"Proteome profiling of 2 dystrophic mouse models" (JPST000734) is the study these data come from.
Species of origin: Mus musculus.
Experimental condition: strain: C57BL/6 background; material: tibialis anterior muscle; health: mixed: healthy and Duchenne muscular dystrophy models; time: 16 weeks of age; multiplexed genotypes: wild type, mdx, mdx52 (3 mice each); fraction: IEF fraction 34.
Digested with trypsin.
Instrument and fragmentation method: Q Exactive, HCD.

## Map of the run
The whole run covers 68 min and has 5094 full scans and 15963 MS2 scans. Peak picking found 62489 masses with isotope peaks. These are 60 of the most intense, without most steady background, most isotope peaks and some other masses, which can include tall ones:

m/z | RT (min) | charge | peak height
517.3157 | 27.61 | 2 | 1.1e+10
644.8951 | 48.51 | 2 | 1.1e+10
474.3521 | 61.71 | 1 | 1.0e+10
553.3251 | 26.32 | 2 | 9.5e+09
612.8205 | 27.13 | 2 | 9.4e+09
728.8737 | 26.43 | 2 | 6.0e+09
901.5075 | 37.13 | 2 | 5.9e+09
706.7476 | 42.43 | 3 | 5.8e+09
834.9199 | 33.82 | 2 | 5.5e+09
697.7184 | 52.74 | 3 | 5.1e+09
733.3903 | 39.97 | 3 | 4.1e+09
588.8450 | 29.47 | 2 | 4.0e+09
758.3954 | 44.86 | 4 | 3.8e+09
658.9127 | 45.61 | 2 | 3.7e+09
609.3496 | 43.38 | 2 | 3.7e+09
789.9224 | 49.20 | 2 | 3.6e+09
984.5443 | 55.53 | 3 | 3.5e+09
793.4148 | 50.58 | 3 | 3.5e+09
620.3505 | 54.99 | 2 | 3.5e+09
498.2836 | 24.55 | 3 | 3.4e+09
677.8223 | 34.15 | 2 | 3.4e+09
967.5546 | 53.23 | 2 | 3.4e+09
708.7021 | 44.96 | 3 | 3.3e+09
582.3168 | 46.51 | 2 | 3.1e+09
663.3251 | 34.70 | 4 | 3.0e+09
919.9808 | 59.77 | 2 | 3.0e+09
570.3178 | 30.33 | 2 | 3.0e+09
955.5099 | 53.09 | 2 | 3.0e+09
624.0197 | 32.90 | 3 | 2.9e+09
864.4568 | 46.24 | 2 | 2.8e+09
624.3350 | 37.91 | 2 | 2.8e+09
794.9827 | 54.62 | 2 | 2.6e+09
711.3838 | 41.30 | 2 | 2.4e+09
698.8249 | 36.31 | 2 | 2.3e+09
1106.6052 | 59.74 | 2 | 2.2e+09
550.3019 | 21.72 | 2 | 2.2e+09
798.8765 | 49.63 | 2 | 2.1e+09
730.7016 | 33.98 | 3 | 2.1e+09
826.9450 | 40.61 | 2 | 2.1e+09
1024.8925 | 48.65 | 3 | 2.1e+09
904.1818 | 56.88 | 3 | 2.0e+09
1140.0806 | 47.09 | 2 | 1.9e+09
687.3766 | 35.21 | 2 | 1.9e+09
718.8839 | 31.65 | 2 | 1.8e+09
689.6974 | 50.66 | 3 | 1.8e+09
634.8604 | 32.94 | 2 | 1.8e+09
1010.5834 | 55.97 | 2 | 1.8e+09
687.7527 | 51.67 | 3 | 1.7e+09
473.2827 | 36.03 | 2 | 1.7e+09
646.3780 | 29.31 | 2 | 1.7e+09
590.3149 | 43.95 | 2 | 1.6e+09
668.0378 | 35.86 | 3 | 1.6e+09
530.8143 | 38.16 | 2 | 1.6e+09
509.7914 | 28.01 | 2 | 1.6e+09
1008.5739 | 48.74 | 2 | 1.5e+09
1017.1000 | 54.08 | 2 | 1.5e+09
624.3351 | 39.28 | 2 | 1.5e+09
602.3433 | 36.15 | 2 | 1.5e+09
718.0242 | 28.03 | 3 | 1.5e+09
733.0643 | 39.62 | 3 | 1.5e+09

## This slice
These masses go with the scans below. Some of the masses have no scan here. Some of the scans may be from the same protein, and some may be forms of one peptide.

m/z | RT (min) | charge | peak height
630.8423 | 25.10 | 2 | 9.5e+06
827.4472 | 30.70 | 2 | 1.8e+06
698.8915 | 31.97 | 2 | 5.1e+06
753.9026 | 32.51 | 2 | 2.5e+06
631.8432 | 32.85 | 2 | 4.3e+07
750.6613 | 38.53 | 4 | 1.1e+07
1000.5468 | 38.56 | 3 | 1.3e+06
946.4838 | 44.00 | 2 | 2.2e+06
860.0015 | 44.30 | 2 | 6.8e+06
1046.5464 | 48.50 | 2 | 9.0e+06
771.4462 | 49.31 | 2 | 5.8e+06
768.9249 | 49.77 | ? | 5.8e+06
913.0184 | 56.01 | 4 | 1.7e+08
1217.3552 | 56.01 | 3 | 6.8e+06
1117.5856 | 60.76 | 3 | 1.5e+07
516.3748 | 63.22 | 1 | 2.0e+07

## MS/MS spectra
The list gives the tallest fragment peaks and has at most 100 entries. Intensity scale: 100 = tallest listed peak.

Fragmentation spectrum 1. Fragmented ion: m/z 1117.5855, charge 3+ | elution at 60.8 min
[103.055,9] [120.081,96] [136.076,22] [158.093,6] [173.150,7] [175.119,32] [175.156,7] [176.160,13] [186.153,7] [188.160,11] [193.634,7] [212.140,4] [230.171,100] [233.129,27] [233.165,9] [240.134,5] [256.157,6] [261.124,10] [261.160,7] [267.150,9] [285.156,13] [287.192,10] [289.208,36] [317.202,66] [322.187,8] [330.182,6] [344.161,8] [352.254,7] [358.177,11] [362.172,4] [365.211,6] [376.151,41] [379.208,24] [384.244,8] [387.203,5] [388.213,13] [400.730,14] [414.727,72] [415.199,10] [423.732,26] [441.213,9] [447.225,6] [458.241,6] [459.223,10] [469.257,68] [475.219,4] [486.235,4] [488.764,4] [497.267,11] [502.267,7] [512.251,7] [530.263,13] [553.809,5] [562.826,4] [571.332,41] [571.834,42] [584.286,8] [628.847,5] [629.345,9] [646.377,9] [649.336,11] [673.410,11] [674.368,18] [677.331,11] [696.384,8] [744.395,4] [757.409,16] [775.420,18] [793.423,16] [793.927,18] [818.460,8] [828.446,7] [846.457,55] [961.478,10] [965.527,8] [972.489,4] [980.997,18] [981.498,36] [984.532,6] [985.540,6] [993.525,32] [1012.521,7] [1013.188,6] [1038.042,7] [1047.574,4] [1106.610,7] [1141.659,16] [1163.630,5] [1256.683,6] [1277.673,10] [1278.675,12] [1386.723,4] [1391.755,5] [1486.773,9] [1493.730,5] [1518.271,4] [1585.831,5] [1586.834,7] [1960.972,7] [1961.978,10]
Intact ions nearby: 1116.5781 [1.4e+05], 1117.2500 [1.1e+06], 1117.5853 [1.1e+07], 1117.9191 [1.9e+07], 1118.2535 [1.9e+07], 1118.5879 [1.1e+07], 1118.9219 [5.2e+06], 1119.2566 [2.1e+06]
Peak annotations:
ion	m/z
cleaved tag	230.17
imm F	120.08
y_3	469.26
b_1	317.20
b_6	846.46
y_7++ isotope	571.83
y_7++	571.33
internal PYD	376.15
a_1	289.21
y_14++ isotope	981.50
b_7	993.53
y_1	175.12
internal PY-CO	233.13
imm Y	136.08
b_4	674.37
y_14++	981.00
b_5	775.42
y_11++ isotope	793.93
y_11++	793.42
y_7	1141.66
b_5-H2O	757.41
internal LGN	285.16
internal PPYTA	530.26
b_10 isotope	1278.68
internal PPYTAF	677.33
internal DSIK[TMT6plex]	673.41
internal PPY	358.18
b_10	1277.67
internal PY	261.12
y_14 isotope	1961.98
internal PPYT	459.22
y_10	1486.77
a_4	646.38
internal FL-CO	233.17
y_4	584.29
a_7	965.53
internal PYT-H2O	344.16
y_2	322.19
a_6	818.46
b_6-H2O	828.45
b_8	1106.61
internal FL	261.16
y_14	1960.97
y_11 isotope	1586.83
y_8	1256.68
y_1-NH3	158.09
y_8++	628.85
b_9	1163.63
y_11	1585.83
internal PYDV	475.22
y_14-NH3++	972.49
internal PYT	362.17
Possible peptides:
1. [TMT6plex]-SPPYTAFLGNLPYDVTEDSIK[TMT6plex]DFFR, high, 99%
Source protein: Eukaryotic translation initiation factor 4B (Eif4b, Q8BGD9)

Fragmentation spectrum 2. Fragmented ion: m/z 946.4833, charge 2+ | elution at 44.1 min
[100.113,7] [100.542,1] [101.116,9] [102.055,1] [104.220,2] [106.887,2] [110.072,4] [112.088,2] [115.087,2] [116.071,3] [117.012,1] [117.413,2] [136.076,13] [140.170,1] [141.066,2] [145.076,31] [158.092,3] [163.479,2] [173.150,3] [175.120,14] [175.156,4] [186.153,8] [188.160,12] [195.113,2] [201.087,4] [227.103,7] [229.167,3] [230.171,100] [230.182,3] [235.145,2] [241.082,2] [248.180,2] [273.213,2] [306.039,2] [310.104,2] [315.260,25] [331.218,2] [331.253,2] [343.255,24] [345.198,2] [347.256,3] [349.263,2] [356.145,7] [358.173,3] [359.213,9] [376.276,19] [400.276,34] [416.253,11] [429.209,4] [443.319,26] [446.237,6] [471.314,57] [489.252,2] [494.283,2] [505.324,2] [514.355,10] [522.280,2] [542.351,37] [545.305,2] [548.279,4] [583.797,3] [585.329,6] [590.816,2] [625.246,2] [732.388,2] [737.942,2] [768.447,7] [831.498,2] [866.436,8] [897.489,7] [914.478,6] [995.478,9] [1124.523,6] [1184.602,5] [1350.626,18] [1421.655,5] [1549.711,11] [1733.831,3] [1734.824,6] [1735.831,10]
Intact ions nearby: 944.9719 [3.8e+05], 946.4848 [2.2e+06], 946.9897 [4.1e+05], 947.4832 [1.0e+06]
Peak annotations:
ion	m/z
cleaved tag	230.17
b_3	471.31
b_4	542.35
b_2	400.28
a_3	443.32
a_1	315.26
b_1	343.26
y_12	1350.63
y_1	175.12
imm Y	136.08
y_15	1549.71
a_4	514.36
y_9	995.48
y_8	866.44
b_6	768.45
b_7	897.49
internal PEE	356.15
internal PE	227.10
y_4	446.24
y_10	1124.52
y_13	1421.66
b_10	1184.60
y_4-NH3	429.21
internal GE[Methyl]	201.09
y_1-NH3	158.09
y_3-NH3	358.17
y_5	545.31
imm R-NH3	112.09
imm E	102.06
Possible peptides:
1. [TMT6plex]-LGAAPEEESAYVAGE[Methyl]R, fairly high, 90%
Source protein: NSFL1 cofactor p47 (Nsfl1c, Q9CZ44)

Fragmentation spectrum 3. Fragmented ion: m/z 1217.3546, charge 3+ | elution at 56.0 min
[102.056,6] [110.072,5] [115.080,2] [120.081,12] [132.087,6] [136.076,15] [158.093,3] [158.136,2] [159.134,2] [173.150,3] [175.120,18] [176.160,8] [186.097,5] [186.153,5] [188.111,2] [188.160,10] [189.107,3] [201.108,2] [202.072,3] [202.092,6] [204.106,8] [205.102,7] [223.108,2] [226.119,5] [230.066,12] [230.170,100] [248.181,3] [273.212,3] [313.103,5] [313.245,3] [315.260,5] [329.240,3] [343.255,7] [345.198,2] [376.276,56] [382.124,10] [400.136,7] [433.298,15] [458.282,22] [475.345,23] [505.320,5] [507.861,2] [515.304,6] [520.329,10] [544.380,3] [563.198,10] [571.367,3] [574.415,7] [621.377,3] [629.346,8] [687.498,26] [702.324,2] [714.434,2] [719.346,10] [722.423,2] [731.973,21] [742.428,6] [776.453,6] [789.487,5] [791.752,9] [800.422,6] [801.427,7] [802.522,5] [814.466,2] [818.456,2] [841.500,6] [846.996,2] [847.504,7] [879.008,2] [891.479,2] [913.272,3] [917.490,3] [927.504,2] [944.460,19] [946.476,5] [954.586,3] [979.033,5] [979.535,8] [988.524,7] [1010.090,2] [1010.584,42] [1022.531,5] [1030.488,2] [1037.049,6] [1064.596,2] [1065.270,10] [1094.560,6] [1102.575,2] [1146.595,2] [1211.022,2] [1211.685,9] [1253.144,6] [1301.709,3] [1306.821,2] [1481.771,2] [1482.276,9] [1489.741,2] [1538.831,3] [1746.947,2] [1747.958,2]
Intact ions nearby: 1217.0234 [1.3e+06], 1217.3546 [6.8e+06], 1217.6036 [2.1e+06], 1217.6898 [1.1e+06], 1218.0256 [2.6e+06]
Peak annotations:
ion	m/z
cleaved tag	230.17
y_1	376.28
y_4	687.50
y_2	475.35
b_2	458.28
y_9++	731.97
imm Y	136.08
imm F	120.08
b_23++ isotope	1482.28
b_4	629.35
b_16++ isotope	979.54
b_1	343.26
y_3	574.42
y_11++ isotope	847.50
b_6	841.50
b_3	515.30
b_5	742.43
y_5	802.52
y_10++	789.49
a_1	315.26
b_16++	979.03
b_7	954.59
a_5	714.43
y_25+++	1064.60
b_23++	1481.77
prec-H2O+++	1211.02
y_11++	847.00
Possible peptides:
1. [TMT6plex]-IDGNLVIRPYTPVSSDDDK[TMT6plex]GFVDLVVK[TMT6plex] picked at isotope +1, medium, 65%
Source protein: NADH-cytochrome b5 reductase 3 (Cyb5r3, Q9DCN2), if the peptide is right

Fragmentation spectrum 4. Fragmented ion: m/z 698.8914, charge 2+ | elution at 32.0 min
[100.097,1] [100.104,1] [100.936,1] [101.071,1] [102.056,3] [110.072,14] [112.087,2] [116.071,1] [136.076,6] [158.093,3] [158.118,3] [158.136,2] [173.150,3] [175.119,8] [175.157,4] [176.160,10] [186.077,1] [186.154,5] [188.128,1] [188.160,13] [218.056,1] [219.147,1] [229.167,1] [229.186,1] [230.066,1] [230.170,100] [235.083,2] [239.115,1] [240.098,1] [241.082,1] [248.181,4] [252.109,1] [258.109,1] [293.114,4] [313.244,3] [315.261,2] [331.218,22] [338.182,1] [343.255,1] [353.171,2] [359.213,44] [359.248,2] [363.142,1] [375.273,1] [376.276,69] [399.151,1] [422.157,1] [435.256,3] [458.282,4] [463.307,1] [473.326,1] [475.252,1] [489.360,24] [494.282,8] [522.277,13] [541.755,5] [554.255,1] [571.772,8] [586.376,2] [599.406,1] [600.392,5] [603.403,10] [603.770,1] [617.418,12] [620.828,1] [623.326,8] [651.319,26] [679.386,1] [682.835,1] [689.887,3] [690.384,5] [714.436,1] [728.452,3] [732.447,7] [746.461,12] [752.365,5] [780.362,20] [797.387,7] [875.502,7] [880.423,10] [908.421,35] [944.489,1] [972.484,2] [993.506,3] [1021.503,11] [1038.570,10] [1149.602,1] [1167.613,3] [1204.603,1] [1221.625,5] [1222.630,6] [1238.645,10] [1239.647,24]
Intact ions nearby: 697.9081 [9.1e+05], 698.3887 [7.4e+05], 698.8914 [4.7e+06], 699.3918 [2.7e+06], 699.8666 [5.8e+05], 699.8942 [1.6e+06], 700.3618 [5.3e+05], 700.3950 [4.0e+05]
Peak annotations:
ion	m/z
cleaved tag	230.17
y_1	376.28
b_1	359.21
b_5	908.42
b_3	651.32
y_2	489.36
a_1	331.22
b_4	780.36
b_2	522.28
y_3	617.42
y_4	746.46
b_6	1021.50
y_6	1038.57
a_5	880.42
a_2	494.28
a_3	623.33
y_5	875.50
imm Y	136.08
a_4	752.37
y_3-NH3	600.39
internal YE	293.11
a_6	993.51
y_4-H2O	728.45
imm E	102.06
prec-H2O++	689.89
y_1-NH3	359.25
imm Q	101.07
y_3-H2O	599.41
internal YEE	422.16
internal EQ-H2O	240.10
internal EQ	258.11
Possible peptides:
1. [TMT6plex]-EYEEQIK[TMT6plex], low, 50%
2. [TMT6plex]-EYEEQLK[TMT6plex], low, 50%
Mass alone cannot separate the I and L versions.
Source protein: GTPase IMAP family member 4 (Gimap4, Q99JY3) (or a close relative)

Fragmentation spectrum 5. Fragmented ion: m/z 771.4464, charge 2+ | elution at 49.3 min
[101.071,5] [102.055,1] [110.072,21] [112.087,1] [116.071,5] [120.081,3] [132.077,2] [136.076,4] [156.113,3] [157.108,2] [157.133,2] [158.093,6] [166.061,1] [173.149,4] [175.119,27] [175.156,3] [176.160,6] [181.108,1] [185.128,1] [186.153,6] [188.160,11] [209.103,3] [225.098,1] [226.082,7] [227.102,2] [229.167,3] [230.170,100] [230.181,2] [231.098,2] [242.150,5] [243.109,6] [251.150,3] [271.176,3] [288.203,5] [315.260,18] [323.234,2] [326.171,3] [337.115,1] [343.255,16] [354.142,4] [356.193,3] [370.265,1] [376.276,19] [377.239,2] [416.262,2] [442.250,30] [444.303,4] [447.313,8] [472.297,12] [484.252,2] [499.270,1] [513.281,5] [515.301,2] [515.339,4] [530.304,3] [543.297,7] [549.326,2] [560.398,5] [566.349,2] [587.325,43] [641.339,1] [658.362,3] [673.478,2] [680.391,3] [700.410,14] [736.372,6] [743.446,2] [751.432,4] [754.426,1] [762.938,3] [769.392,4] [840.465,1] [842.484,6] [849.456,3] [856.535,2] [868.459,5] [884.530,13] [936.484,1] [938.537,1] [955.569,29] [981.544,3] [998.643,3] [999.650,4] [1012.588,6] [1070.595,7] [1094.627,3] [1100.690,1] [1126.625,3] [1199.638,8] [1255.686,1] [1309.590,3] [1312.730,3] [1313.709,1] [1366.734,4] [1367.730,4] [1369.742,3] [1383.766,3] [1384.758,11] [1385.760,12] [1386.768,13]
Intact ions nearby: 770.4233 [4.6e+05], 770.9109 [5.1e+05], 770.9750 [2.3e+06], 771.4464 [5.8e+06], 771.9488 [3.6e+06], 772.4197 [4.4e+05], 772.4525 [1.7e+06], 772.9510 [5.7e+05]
Peak annotations:
ion	m/z
cleaved tag	230.17
b_3	587.33
y_8	955.57
y_1	175.12
a_1	315.26
b_1	343.26
b_4	700.41
b_6	884.53
b_2	472.30
y_10	1199.64
y_9	1070.60
y_1-NH3	158.09
b_7	1012.59
y_7	842.48
y_2	288.20
imm Q	101.07
y_4-NH3	513.28
a_2	444.30
y_4	530.30
y_5	658.36
internal LQN	356.19
y_2-NH3	271.18
prec-NH3++	762.94
b_8	1126.63
y_3	416.26
internal LQNQ	484.25
y_1-H2O	157.11
a_6	856.54
imm E	102.06
imm R-NH3	112.09
y_5-NH3	641.34
y_8-NH3	938.54
y_6-NH3	754.43
Possible peptides:
1. [TMT6plex]-IEDLALQNQIR, high, 99%
Source protein: Arf-GAP with GTPase, ANK repeat and PH domain-containing protein 3 (Agap3, Q8VHH5)

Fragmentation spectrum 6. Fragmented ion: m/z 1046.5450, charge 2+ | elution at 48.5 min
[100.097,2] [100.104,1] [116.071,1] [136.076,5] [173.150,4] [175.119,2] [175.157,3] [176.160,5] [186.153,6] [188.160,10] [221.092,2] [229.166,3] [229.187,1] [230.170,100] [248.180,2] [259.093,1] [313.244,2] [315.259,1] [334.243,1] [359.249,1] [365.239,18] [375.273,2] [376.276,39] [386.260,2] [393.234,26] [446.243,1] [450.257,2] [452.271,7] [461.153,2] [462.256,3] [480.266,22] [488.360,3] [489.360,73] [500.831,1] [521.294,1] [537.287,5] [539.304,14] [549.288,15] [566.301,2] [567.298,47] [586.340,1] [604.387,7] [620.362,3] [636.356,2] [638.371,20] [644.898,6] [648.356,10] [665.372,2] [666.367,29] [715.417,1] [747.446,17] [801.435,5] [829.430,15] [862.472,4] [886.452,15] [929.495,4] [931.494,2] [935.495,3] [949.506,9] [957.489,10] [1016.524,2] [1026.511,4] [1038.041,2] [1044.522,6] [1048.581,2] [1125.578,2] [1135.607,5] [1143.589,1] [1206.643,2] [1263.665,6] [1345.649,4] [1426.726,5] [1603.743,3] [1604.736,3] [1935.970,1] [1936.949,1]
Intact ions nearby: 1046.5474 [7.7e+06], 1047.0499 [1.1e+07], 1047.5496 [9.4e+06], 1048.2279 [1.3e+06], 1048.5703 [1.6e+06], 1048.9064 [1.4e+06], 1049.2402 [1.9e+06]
Peak annotations:
ion	m/z
cleaved tag	230.17
y_2	489.36
b_3	567.30
y_1	376.28
b_4	666.37
b_1	393.23
b_2	480.27
a_4	638.37
a_1	365.24
y_4	747.45
b_5	829.43
b_6	886.45
b_3-H2O	549.29
a_3	539.30
b_7	957.49
b_4-H2O	648.36
y_6	949.51
y_3	604.39
a_2	452.27
b_8	1044.52
y_10	1263.67
y_8	1135.61
a_5	801.44
y_11	1426.73
imm Y	136.08
b_11	1345.65
a_7	929.50
y_5	862.47
b_8-H2O	1026.51
b_13 isotope	1604.74
b_13	1603.74
b_2-H2O	462.26
y_7	1048.58
internal YG	221.09
y_9	1206.64
a_8	1016.52
b_9-H2O	1125.58
internal SDE[Methyl]D	461.15
prec-NH3++	1038.04
y_6-H2O	931.49
b_9	1143.59
y_1-NH3	359.25
internal DE[Methyl]	259.09
Possible peptides:
1. [TMT6plex]-YSSVYGASVSDE[Methyl]DLK[TMT6plex], fairly high, 90%
Source protein: MICOS complex subunit Mic19 (Chchd3, Q9CRB9)

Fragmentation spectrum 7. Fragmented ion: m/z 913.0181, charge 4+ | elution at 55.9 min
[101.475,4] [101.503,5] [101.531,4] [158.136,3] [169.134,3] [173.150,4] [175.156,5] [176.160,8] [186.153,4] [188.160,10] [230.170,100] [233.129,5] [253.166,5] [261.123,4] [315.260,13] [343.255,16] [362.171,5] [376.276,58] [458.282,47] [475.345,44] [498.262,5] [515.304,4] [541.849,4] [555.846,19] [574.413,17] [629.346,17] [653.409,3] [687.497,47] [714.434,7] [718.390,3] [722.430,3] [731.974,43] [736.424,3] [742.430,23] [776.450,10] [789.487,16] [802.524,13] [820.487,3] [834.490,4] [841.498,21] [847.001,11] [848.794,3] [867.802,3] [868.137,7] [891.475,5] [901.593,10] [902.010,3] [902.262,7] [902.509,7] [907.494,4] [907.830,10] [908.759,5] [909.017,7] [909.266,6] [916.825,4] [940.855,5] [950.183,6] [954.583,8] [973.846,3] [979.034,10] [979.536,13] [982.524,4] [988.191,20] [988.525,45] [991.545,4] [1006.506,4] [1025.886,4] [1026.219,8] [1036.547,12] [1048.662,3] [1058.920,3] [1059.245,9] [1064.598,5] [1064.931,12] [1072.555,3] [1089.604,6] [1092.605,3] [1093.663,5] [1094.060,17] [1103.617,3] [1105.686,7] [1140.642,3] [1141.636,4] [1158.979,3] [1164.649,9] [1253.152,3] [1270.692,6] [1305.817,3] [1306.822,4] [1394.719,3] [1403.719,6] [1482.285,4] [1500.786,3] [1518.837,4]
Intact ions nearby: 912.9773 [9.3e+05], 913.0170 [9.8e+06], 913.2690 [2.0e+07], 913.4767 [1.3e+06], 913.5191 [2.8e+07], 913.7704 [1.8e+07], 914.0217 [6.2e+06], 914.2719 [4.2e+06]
Peak annotations:
ion	m/z
cleaved tag	230.17
y_1	376.28
y_4	687.50
b_2	458.28
b_23+++ isotope	988.53
y_2	475.35
y_9++	731.97
b_5	742.43
b_6	841.50
b_23+++	988.19
b_8++	555.85
b_18++	1094.06
y_3	574.41
b_4	629.35
b_1	343.26
y_10++	789.49
b_16++ isotope	979.54
a_1	315.26
y_5	802.52
y_25+++ isotope	1064.93
b_17++	1036.55
y_11++	847.00
y_6	901.59
b_16++	979.03
b_7	954.58
b_24+++ isotope	1026.22
b_20+++ isotope	868.14
a_5	714.43
prec-NH3++++ isotope	909.02
y_8	1105.69
prec-NH3++++ 2nd isotope	909.27
y_16++	1089.60
internal PYT	362.17
b_8-NH3	1093.66
prec-NH3++++	908.76
y_25+++	1064.60
internal PY-CO	233.13
b_3	515.30
b_13++	834.49
y_14++	991.55
internal PY	261.12
b_24+++	1025.89
b_21+++	916.83
b_11++	736.42
b_19+++	848.79
b_20+++	867.80
y_7	1048.66
Possible peptides:
1. [TMT6plex]-IDGNLVIRPYTPVSSDDDK[TMT6plex]GFVDLVVK[TMT6plex], high, 99%
Source protein: NADH-cytochrome b5 reductase 3 (Cyb5r3, Q9DCN2)

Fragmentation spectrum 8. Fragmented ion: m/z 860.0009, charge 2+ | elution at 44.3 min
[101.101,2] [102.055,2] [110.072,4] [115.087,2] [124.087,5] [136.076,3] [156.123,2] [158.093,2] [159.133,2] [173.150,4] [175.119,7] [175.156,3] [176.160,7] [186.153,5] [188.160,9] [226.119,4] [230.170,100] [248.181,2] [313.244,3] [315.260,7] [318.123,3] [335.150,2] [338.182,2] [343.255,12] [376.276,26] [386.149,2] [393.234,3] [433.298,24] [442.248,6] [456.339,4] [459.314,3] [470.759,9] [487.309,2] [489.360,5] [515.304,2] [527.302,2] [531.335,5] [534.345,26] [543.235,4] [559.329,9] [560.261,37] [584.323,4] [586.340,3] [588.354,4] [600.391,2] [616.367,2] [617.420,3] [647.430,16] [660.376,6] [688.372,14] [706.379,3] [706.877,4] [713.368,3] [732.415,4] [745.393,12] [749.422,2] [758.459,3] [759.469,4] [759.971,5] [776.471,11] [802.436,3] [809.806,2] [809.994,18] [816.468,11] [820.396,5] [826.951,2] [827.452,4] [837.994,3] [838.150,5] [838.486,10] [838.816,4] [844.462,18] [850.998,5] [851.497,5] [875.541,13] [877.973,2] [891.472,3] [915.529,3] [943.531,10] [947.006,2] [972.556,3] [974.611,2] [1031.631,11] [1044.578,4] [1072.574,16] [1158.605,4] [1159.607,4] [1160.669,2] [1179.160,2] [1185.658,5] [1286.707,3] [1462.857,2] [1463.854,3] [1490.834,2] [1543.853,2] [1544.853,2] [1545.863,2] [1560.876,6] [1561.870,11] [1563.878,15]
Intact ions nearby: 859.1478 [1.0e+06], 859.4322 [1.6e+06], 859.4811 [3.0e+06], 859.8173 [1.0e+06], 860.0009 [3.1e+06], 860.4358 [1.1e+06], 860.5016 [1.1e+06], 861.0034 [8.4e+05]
Peak annotations:
ion	m/z
cleaved tag	230.17
y_1	376.28
y_3	534.35
y_2	433.30
b_5	844.46
y_4	647.43
b_7	1072.57
b_3	688.37
y_6	875.54
b_4	745.39
y_8	1031.63
y_5	776.47
a_5	816.47
b_6	943.53
b_2	559.33
a_3	660.38
prec-H2O++ isotope	851.50
b_8	1185.66
prec-H2O++	851.00
a_2	531.34
b_8-H2O++	584.32
a_7	1044.58
y_5-H2O	758.46
b_9	1286.71
imm E	102.06
y_9	1160.67
y_7	974.61
Possible peptides:
1. [TMT6plex]-TK[Succinyl]EGVVEITGK[TMT6plex], fairly high, 90%
Source protein: Heat shock protein beta-1 (Hspb1, P14602)

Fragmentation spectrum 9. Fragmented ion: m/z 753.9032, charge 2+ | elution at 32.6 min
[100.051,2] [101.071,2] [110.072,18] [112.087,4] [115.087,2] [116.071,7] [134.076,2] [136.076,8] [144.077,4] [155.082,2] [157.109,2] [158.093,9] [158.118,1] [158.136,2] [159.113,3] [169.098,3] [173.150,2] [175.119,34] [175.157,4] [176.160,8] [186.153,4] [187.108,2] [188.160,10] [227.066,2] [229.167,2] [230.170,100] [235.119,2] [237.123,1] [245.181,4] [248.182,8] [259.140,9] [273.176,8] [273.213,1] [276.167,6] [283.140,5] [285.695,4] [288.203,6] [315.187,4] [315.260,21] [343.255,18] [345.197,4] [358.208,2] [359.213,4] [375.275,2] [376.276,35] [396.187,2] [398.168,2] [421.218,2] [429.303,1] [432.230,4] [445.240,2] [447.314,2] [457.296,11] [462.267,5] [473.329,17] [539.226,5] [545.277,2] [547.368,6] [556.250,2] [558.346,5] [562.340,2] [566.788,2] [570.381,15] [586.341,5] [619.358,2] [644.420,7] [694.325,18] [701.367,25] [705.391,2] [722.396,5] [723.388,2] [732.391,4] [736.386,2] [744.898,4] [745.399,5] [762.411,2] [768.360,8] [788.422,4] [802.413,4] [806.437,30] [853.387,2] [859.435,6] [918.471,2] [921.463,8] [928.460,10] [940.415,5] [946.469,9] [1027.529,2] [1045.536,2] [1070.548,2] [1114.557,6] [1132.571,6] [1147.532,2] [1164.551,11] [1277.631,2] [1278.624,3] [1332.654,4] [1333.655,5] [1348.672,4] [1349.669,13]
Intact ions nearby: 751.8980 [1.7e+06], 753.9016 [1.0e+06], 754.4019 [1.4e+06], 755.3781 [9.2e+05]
Peak annotations:
ion	m/z
cleaved tag	230.17
y_1	175.12
y_8	806.44
b_4	701.37
a_1	315.26
b_1	343.26
y_11	1164.55
b_2	457.30
b_7-H2O	928.46
y_1-NH3	158.09
b_7	946.47
y_2-NH3	259.14
y_9	921.46
b_9-H2O	1114.56
b_9	1132.57
y_2	276.17
b_6	859.44
b_3	586.34
prec-H2O++ isotope	745.40
y_4	462.27
a_3	558.35
prec-H2O++	744.90
b_5	802.41
y_8-H2O	788.42
imm R-NH3	112.09
y_1-H2O	157.11
y_11-NH3	1147.53
y_7	705.39
y_3-NH3	358.21
b_8-H2O	1027.53
b_8	1045.54
y_4-NH3	445.24
a_7	918.47
a_2	429.30
Possible peptides:
1. [TMT6plex]-INEN[Deamidated]TGSVSVTR, high, 99%
Source protein: Cadherin-13 (Cdh13, Q9WTR5)

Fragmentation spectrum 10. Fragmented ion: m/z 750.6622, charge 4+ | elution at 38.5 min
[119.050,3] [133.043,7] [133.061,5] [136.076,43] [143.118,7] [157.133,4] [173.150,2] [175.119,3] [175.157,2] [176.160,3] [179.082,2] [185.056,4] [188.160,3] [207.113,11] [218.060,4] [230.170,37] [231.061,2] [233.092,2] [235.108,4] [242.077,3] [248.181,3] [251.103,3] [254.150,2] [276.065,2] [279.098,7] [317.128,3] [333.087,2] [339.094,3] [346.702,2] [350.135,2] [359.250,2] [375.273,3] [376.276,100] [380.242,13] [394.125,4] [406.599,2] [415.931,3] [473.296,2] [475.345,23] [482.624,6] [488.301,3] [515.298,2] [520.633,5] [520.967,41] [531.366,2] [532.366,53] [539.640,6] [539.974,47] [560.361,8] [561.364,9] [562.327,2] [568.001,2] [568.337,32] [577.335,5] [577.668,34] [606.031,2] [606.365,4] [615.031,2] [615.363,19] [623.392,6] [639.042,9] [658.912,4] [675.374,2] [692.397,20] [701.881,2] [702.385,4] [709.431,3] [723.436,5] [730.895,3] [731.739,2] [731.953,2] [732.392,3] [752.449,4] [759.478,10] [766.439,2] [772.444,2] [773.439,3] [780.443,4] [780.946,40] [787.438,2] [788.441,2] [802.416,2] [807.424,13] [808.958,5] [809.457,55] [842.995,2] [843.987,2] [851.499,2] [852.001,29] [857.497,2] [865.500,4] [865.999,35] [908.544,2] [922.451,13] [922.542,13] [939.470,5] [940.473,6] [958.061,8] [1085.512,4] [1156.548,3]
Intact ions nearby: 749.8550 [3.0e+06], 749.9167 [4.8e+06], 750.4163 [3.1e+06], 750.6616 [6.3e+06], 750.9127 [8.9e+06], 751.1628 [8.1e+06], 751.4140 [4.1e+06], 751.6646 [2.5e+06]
Peak annotations:
ion	m/z
y_1	376.28
b_9++	809.46
y_3	532.37
b_9+++	539.97
imm Y	136.08
b_8+++	520.97
b_8++	780.95
cleaved tag	230.17
b_10++	866.00
b_10+++	577.67
y_2	475.35
y_4	692.40
b_11+++	615.36
b_11++	922.54
y_6	922.45
y_5	807.42
b_3++	380.24
internal AY-CO	207.11
b_3	759.48
b_12+++	639.04
b_12++	958.06
internal YD	279.10
imm C(cam)	133.04
b_7+++	482.62
b_5++	623.39
b_7++	723.44
y_7	1085.51
internal YDD	394.13
b_6++	658.91
internal C[Carbamidomethyl]G	218.06
internal AY	235.11
y_8	1156.55
internal YD-CO	251.10
b_5+++	415.93
internal C[Carbamidomethyl]GV	317.13
y_4++	346.70
b_14+++	731.74
internal AYD	350.14
y_1-NH3	359.25
internal DC[Carbamidomethyl]	276.07
internal DC[Carbamidomethyl]G	333.09
internal DD	231.06
internal K[TMT6plex]D	473.30
y_4-NH3	675.37
Possible peptides:
1. [TMT6plex]-GK[TMT6plex]DK[TMT6plex]EAEDGIIAYDDC[Carbamidomethyl]GVK[TMT6plex], high, 99%
Source protein: Cold shock domain-containing protein E1 (Csde1, Q91W50)

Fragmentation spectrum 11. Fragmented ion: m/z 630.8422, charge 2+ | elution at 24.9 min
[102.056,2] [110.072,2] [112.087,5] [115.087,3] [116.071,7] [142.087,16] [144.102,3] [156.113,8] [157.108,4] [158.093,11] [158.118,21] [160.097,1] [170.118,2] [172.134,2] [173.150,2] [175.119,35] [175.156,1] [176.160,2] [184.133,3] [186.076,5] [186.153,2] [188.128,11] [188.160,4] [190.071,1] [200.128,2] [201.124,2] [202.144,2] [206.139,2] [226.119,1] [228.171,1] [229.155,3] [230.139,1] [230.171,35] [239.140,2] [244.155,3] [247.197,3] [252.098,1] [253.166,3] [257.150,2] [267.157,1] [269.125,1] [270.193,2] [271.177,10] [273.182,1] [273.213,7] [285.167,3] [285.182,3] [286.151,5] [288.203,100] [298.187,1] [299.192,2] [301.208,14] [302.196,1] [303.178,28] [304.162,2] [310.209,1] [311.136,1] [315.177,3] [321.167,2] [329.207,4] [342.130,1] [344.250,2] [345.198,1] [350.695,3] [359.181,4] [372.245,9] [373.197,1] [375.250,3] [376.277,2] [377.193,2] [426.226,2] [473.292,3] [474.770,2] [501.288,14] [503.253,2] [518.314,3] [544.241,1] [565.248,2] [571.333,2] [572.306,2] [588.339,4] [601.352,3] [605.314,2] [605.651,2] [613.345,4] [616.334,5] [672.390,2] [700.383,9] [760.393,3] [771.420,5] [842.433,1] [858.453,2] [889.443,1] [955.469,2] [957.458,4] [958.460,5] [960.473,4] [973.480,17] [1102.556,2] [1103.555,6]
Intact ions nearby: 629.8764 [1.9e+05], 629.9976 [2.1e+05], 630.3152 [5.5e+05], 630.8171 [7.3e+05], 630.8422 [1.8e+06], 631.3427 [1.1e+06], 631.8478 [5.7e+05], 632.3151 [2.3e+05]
Peak annotations:
ion	m/z
y_2	288.20
cleaved tag	230.17
y_1	175.12
b_8	973.48
b_3	501.29
b_1	301.21
y_1-NH3	158.09
y_2-NH3	271.18
b_5	700.38
b_2	372.25
a_1	273.21
imm R-NH3	112.09
b_6	771.42
y_9	960.47
y_1-H2O	157.11
a_3	473.29
y_7	760.39
b_7	858.45
a_5	672.39
a_2	344.25
imm E	102.06
b_8-H2O	955.47
y_2-H2O	270.19
y_8	889.44
Possible peptides:
1. [TMT6plex]-AAEQAASDLR, high, 99%
Source protein: Myosin-14 (Myh14, Q6URW6)

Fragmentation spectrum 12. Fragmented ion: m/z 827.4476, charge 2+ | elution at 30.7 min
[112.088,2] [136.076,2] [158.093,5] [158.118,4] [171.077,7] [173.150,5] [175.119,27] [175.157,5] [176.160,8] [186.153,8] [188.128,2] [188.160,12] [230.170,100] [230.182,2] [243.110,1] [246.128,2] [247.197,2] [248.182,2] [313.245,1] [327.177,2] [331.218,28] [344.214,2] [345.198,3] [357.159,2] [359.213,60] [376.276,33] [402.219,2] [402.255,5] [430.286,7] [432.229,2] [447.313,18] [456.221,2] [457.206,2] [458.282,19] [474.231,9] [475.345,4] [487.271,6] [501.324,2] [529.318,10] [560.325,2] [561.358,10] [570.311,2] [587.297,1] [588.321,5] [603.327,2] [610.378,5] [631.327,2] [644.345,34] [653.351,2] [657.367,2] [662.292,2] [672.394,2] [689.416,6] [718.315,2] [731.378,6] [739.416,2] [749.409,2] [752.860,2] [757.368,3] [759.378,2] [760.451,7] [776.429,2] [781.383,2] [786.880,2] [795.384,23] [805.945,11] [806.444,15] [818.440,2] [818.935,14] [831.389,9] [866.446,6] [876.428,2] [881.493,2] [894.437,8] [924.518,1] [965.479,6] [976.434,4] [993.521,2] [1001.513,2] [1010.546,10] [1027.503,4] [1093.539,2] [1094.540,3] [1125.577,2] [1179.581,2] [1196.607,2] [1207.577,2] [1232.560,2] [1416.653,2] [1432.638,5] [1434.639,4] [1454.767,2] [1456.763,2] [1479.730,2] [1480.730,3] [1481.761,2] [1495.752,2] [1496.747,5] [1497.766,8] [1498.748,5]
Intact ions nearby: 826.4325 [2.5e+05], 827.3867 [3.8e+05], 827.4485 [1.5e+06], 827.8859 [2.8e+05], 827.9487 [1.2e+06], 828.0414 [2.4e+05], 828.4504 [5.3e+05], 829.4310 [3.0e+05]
Peak annotations:
ion	m/z
cleaved tag	230.17
b_1	359.21
b_4	644.35
y_1	376.28
a_1	331.22
b_2	458.28
y_2	447.31
prec-NH3++	818.94
y_7	1010.55
y_3	561.36
b_3	529.32
b_6	894.44
a_2	430.29
y_5	760.45
b_5	731.38
y_4	689.42
b_7	965.48
a_6	866.45
a_3	501.32
b_9	1207.58
y_8	1125.58
prec-H2O++	818.44
y_9	1196.61
b_6-H2O	876.43
y_4-NH3	672.39
y_9-NH3	1179.58
imm Y	136.08
y_7-NH3	993.52
b_8	1093.54
internal QN	243.11
Possible peptides:
1. [TMT6plex]-EVADSYAQNAK[TMT6plex], high, 99%
Source protein: STING ER exit protein (Steep1, Q8VDP2)

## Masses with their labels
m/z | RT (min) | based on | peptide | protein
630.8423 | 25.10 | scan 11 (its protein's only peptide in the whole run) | [TMT6plex]-AAEQAASDLR | Myh14 (rests on one peptide)
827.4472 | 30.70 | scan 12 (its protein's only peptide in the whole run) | [TMT6plex]-EVADSYAQNAK[TMT6plex] | Steep1 (rests on one peptide)
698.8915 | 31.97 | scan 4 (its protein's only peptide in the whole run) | [TMT6plex]-EYEEQIK[TMT6plex] (I or L uncertain) | Gimap4 (or a close relative) (rests on one peptide)
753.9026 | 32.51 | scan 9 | [TMT6plex]-INEN[Deamidated]TGSVSVTR | Cdh13
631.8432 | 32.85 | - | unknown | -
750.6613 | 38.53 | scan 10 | [TMT6plex]-GK[TMT6plex]DK[TMT6plex]EAEDGIIAYDDC[Carbamidomethyl]GVK[TMT6plex] | Csde1
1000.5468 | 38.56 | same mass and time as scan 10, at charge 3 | [TMT6plex]-GK[TMT6plex]DK[TMT6plex]EAEDGIIAYDDC[Carbamidomethyl]GVK[TMT6plex] | Csde1
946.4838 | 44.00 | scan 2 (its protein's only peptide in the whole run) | [TMT6plex]-LGAAPEEESAYVAGE[Methyl]R | Nsfl1c (rests on one peptide)
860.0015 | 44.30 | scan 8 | [TMT6plex]-TK[Succinyl]EGVVEITGK[TMT6plex] | Hspb1
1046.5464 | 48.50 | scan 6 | [TMT6plex]-YSSVYGASVSDE[Methyl]DLK[TMT6plex] | Chchd3
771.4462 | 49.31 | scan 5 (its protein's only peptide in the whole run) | [TMT6plex]-IEDLALQNQIR | Agap3 (rests on one peptide)
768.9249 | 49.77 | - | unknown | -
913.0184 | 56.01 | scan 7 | [TMT6plex]-IDGNLVIRPYTPVSSDDDK[TMT6plex]GFVDLVVK[TMT6plex] | Cyb5r3
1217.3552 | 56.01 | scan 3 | [TMT6plex]-IDGNLVIRPYTPVSSDDDK[TMT6plex]GFVDLVVK[TMT6plex] picked at isotope +1 (uncertain) | Cyb5r3, if the peptide is right
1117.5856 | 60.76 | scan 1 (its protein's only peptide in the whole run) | [TMT6plex]-SPPYTAFLGNLPYDVTEDSIK[TMT6plex]DFFR | Eif4b (rests on one peptide)
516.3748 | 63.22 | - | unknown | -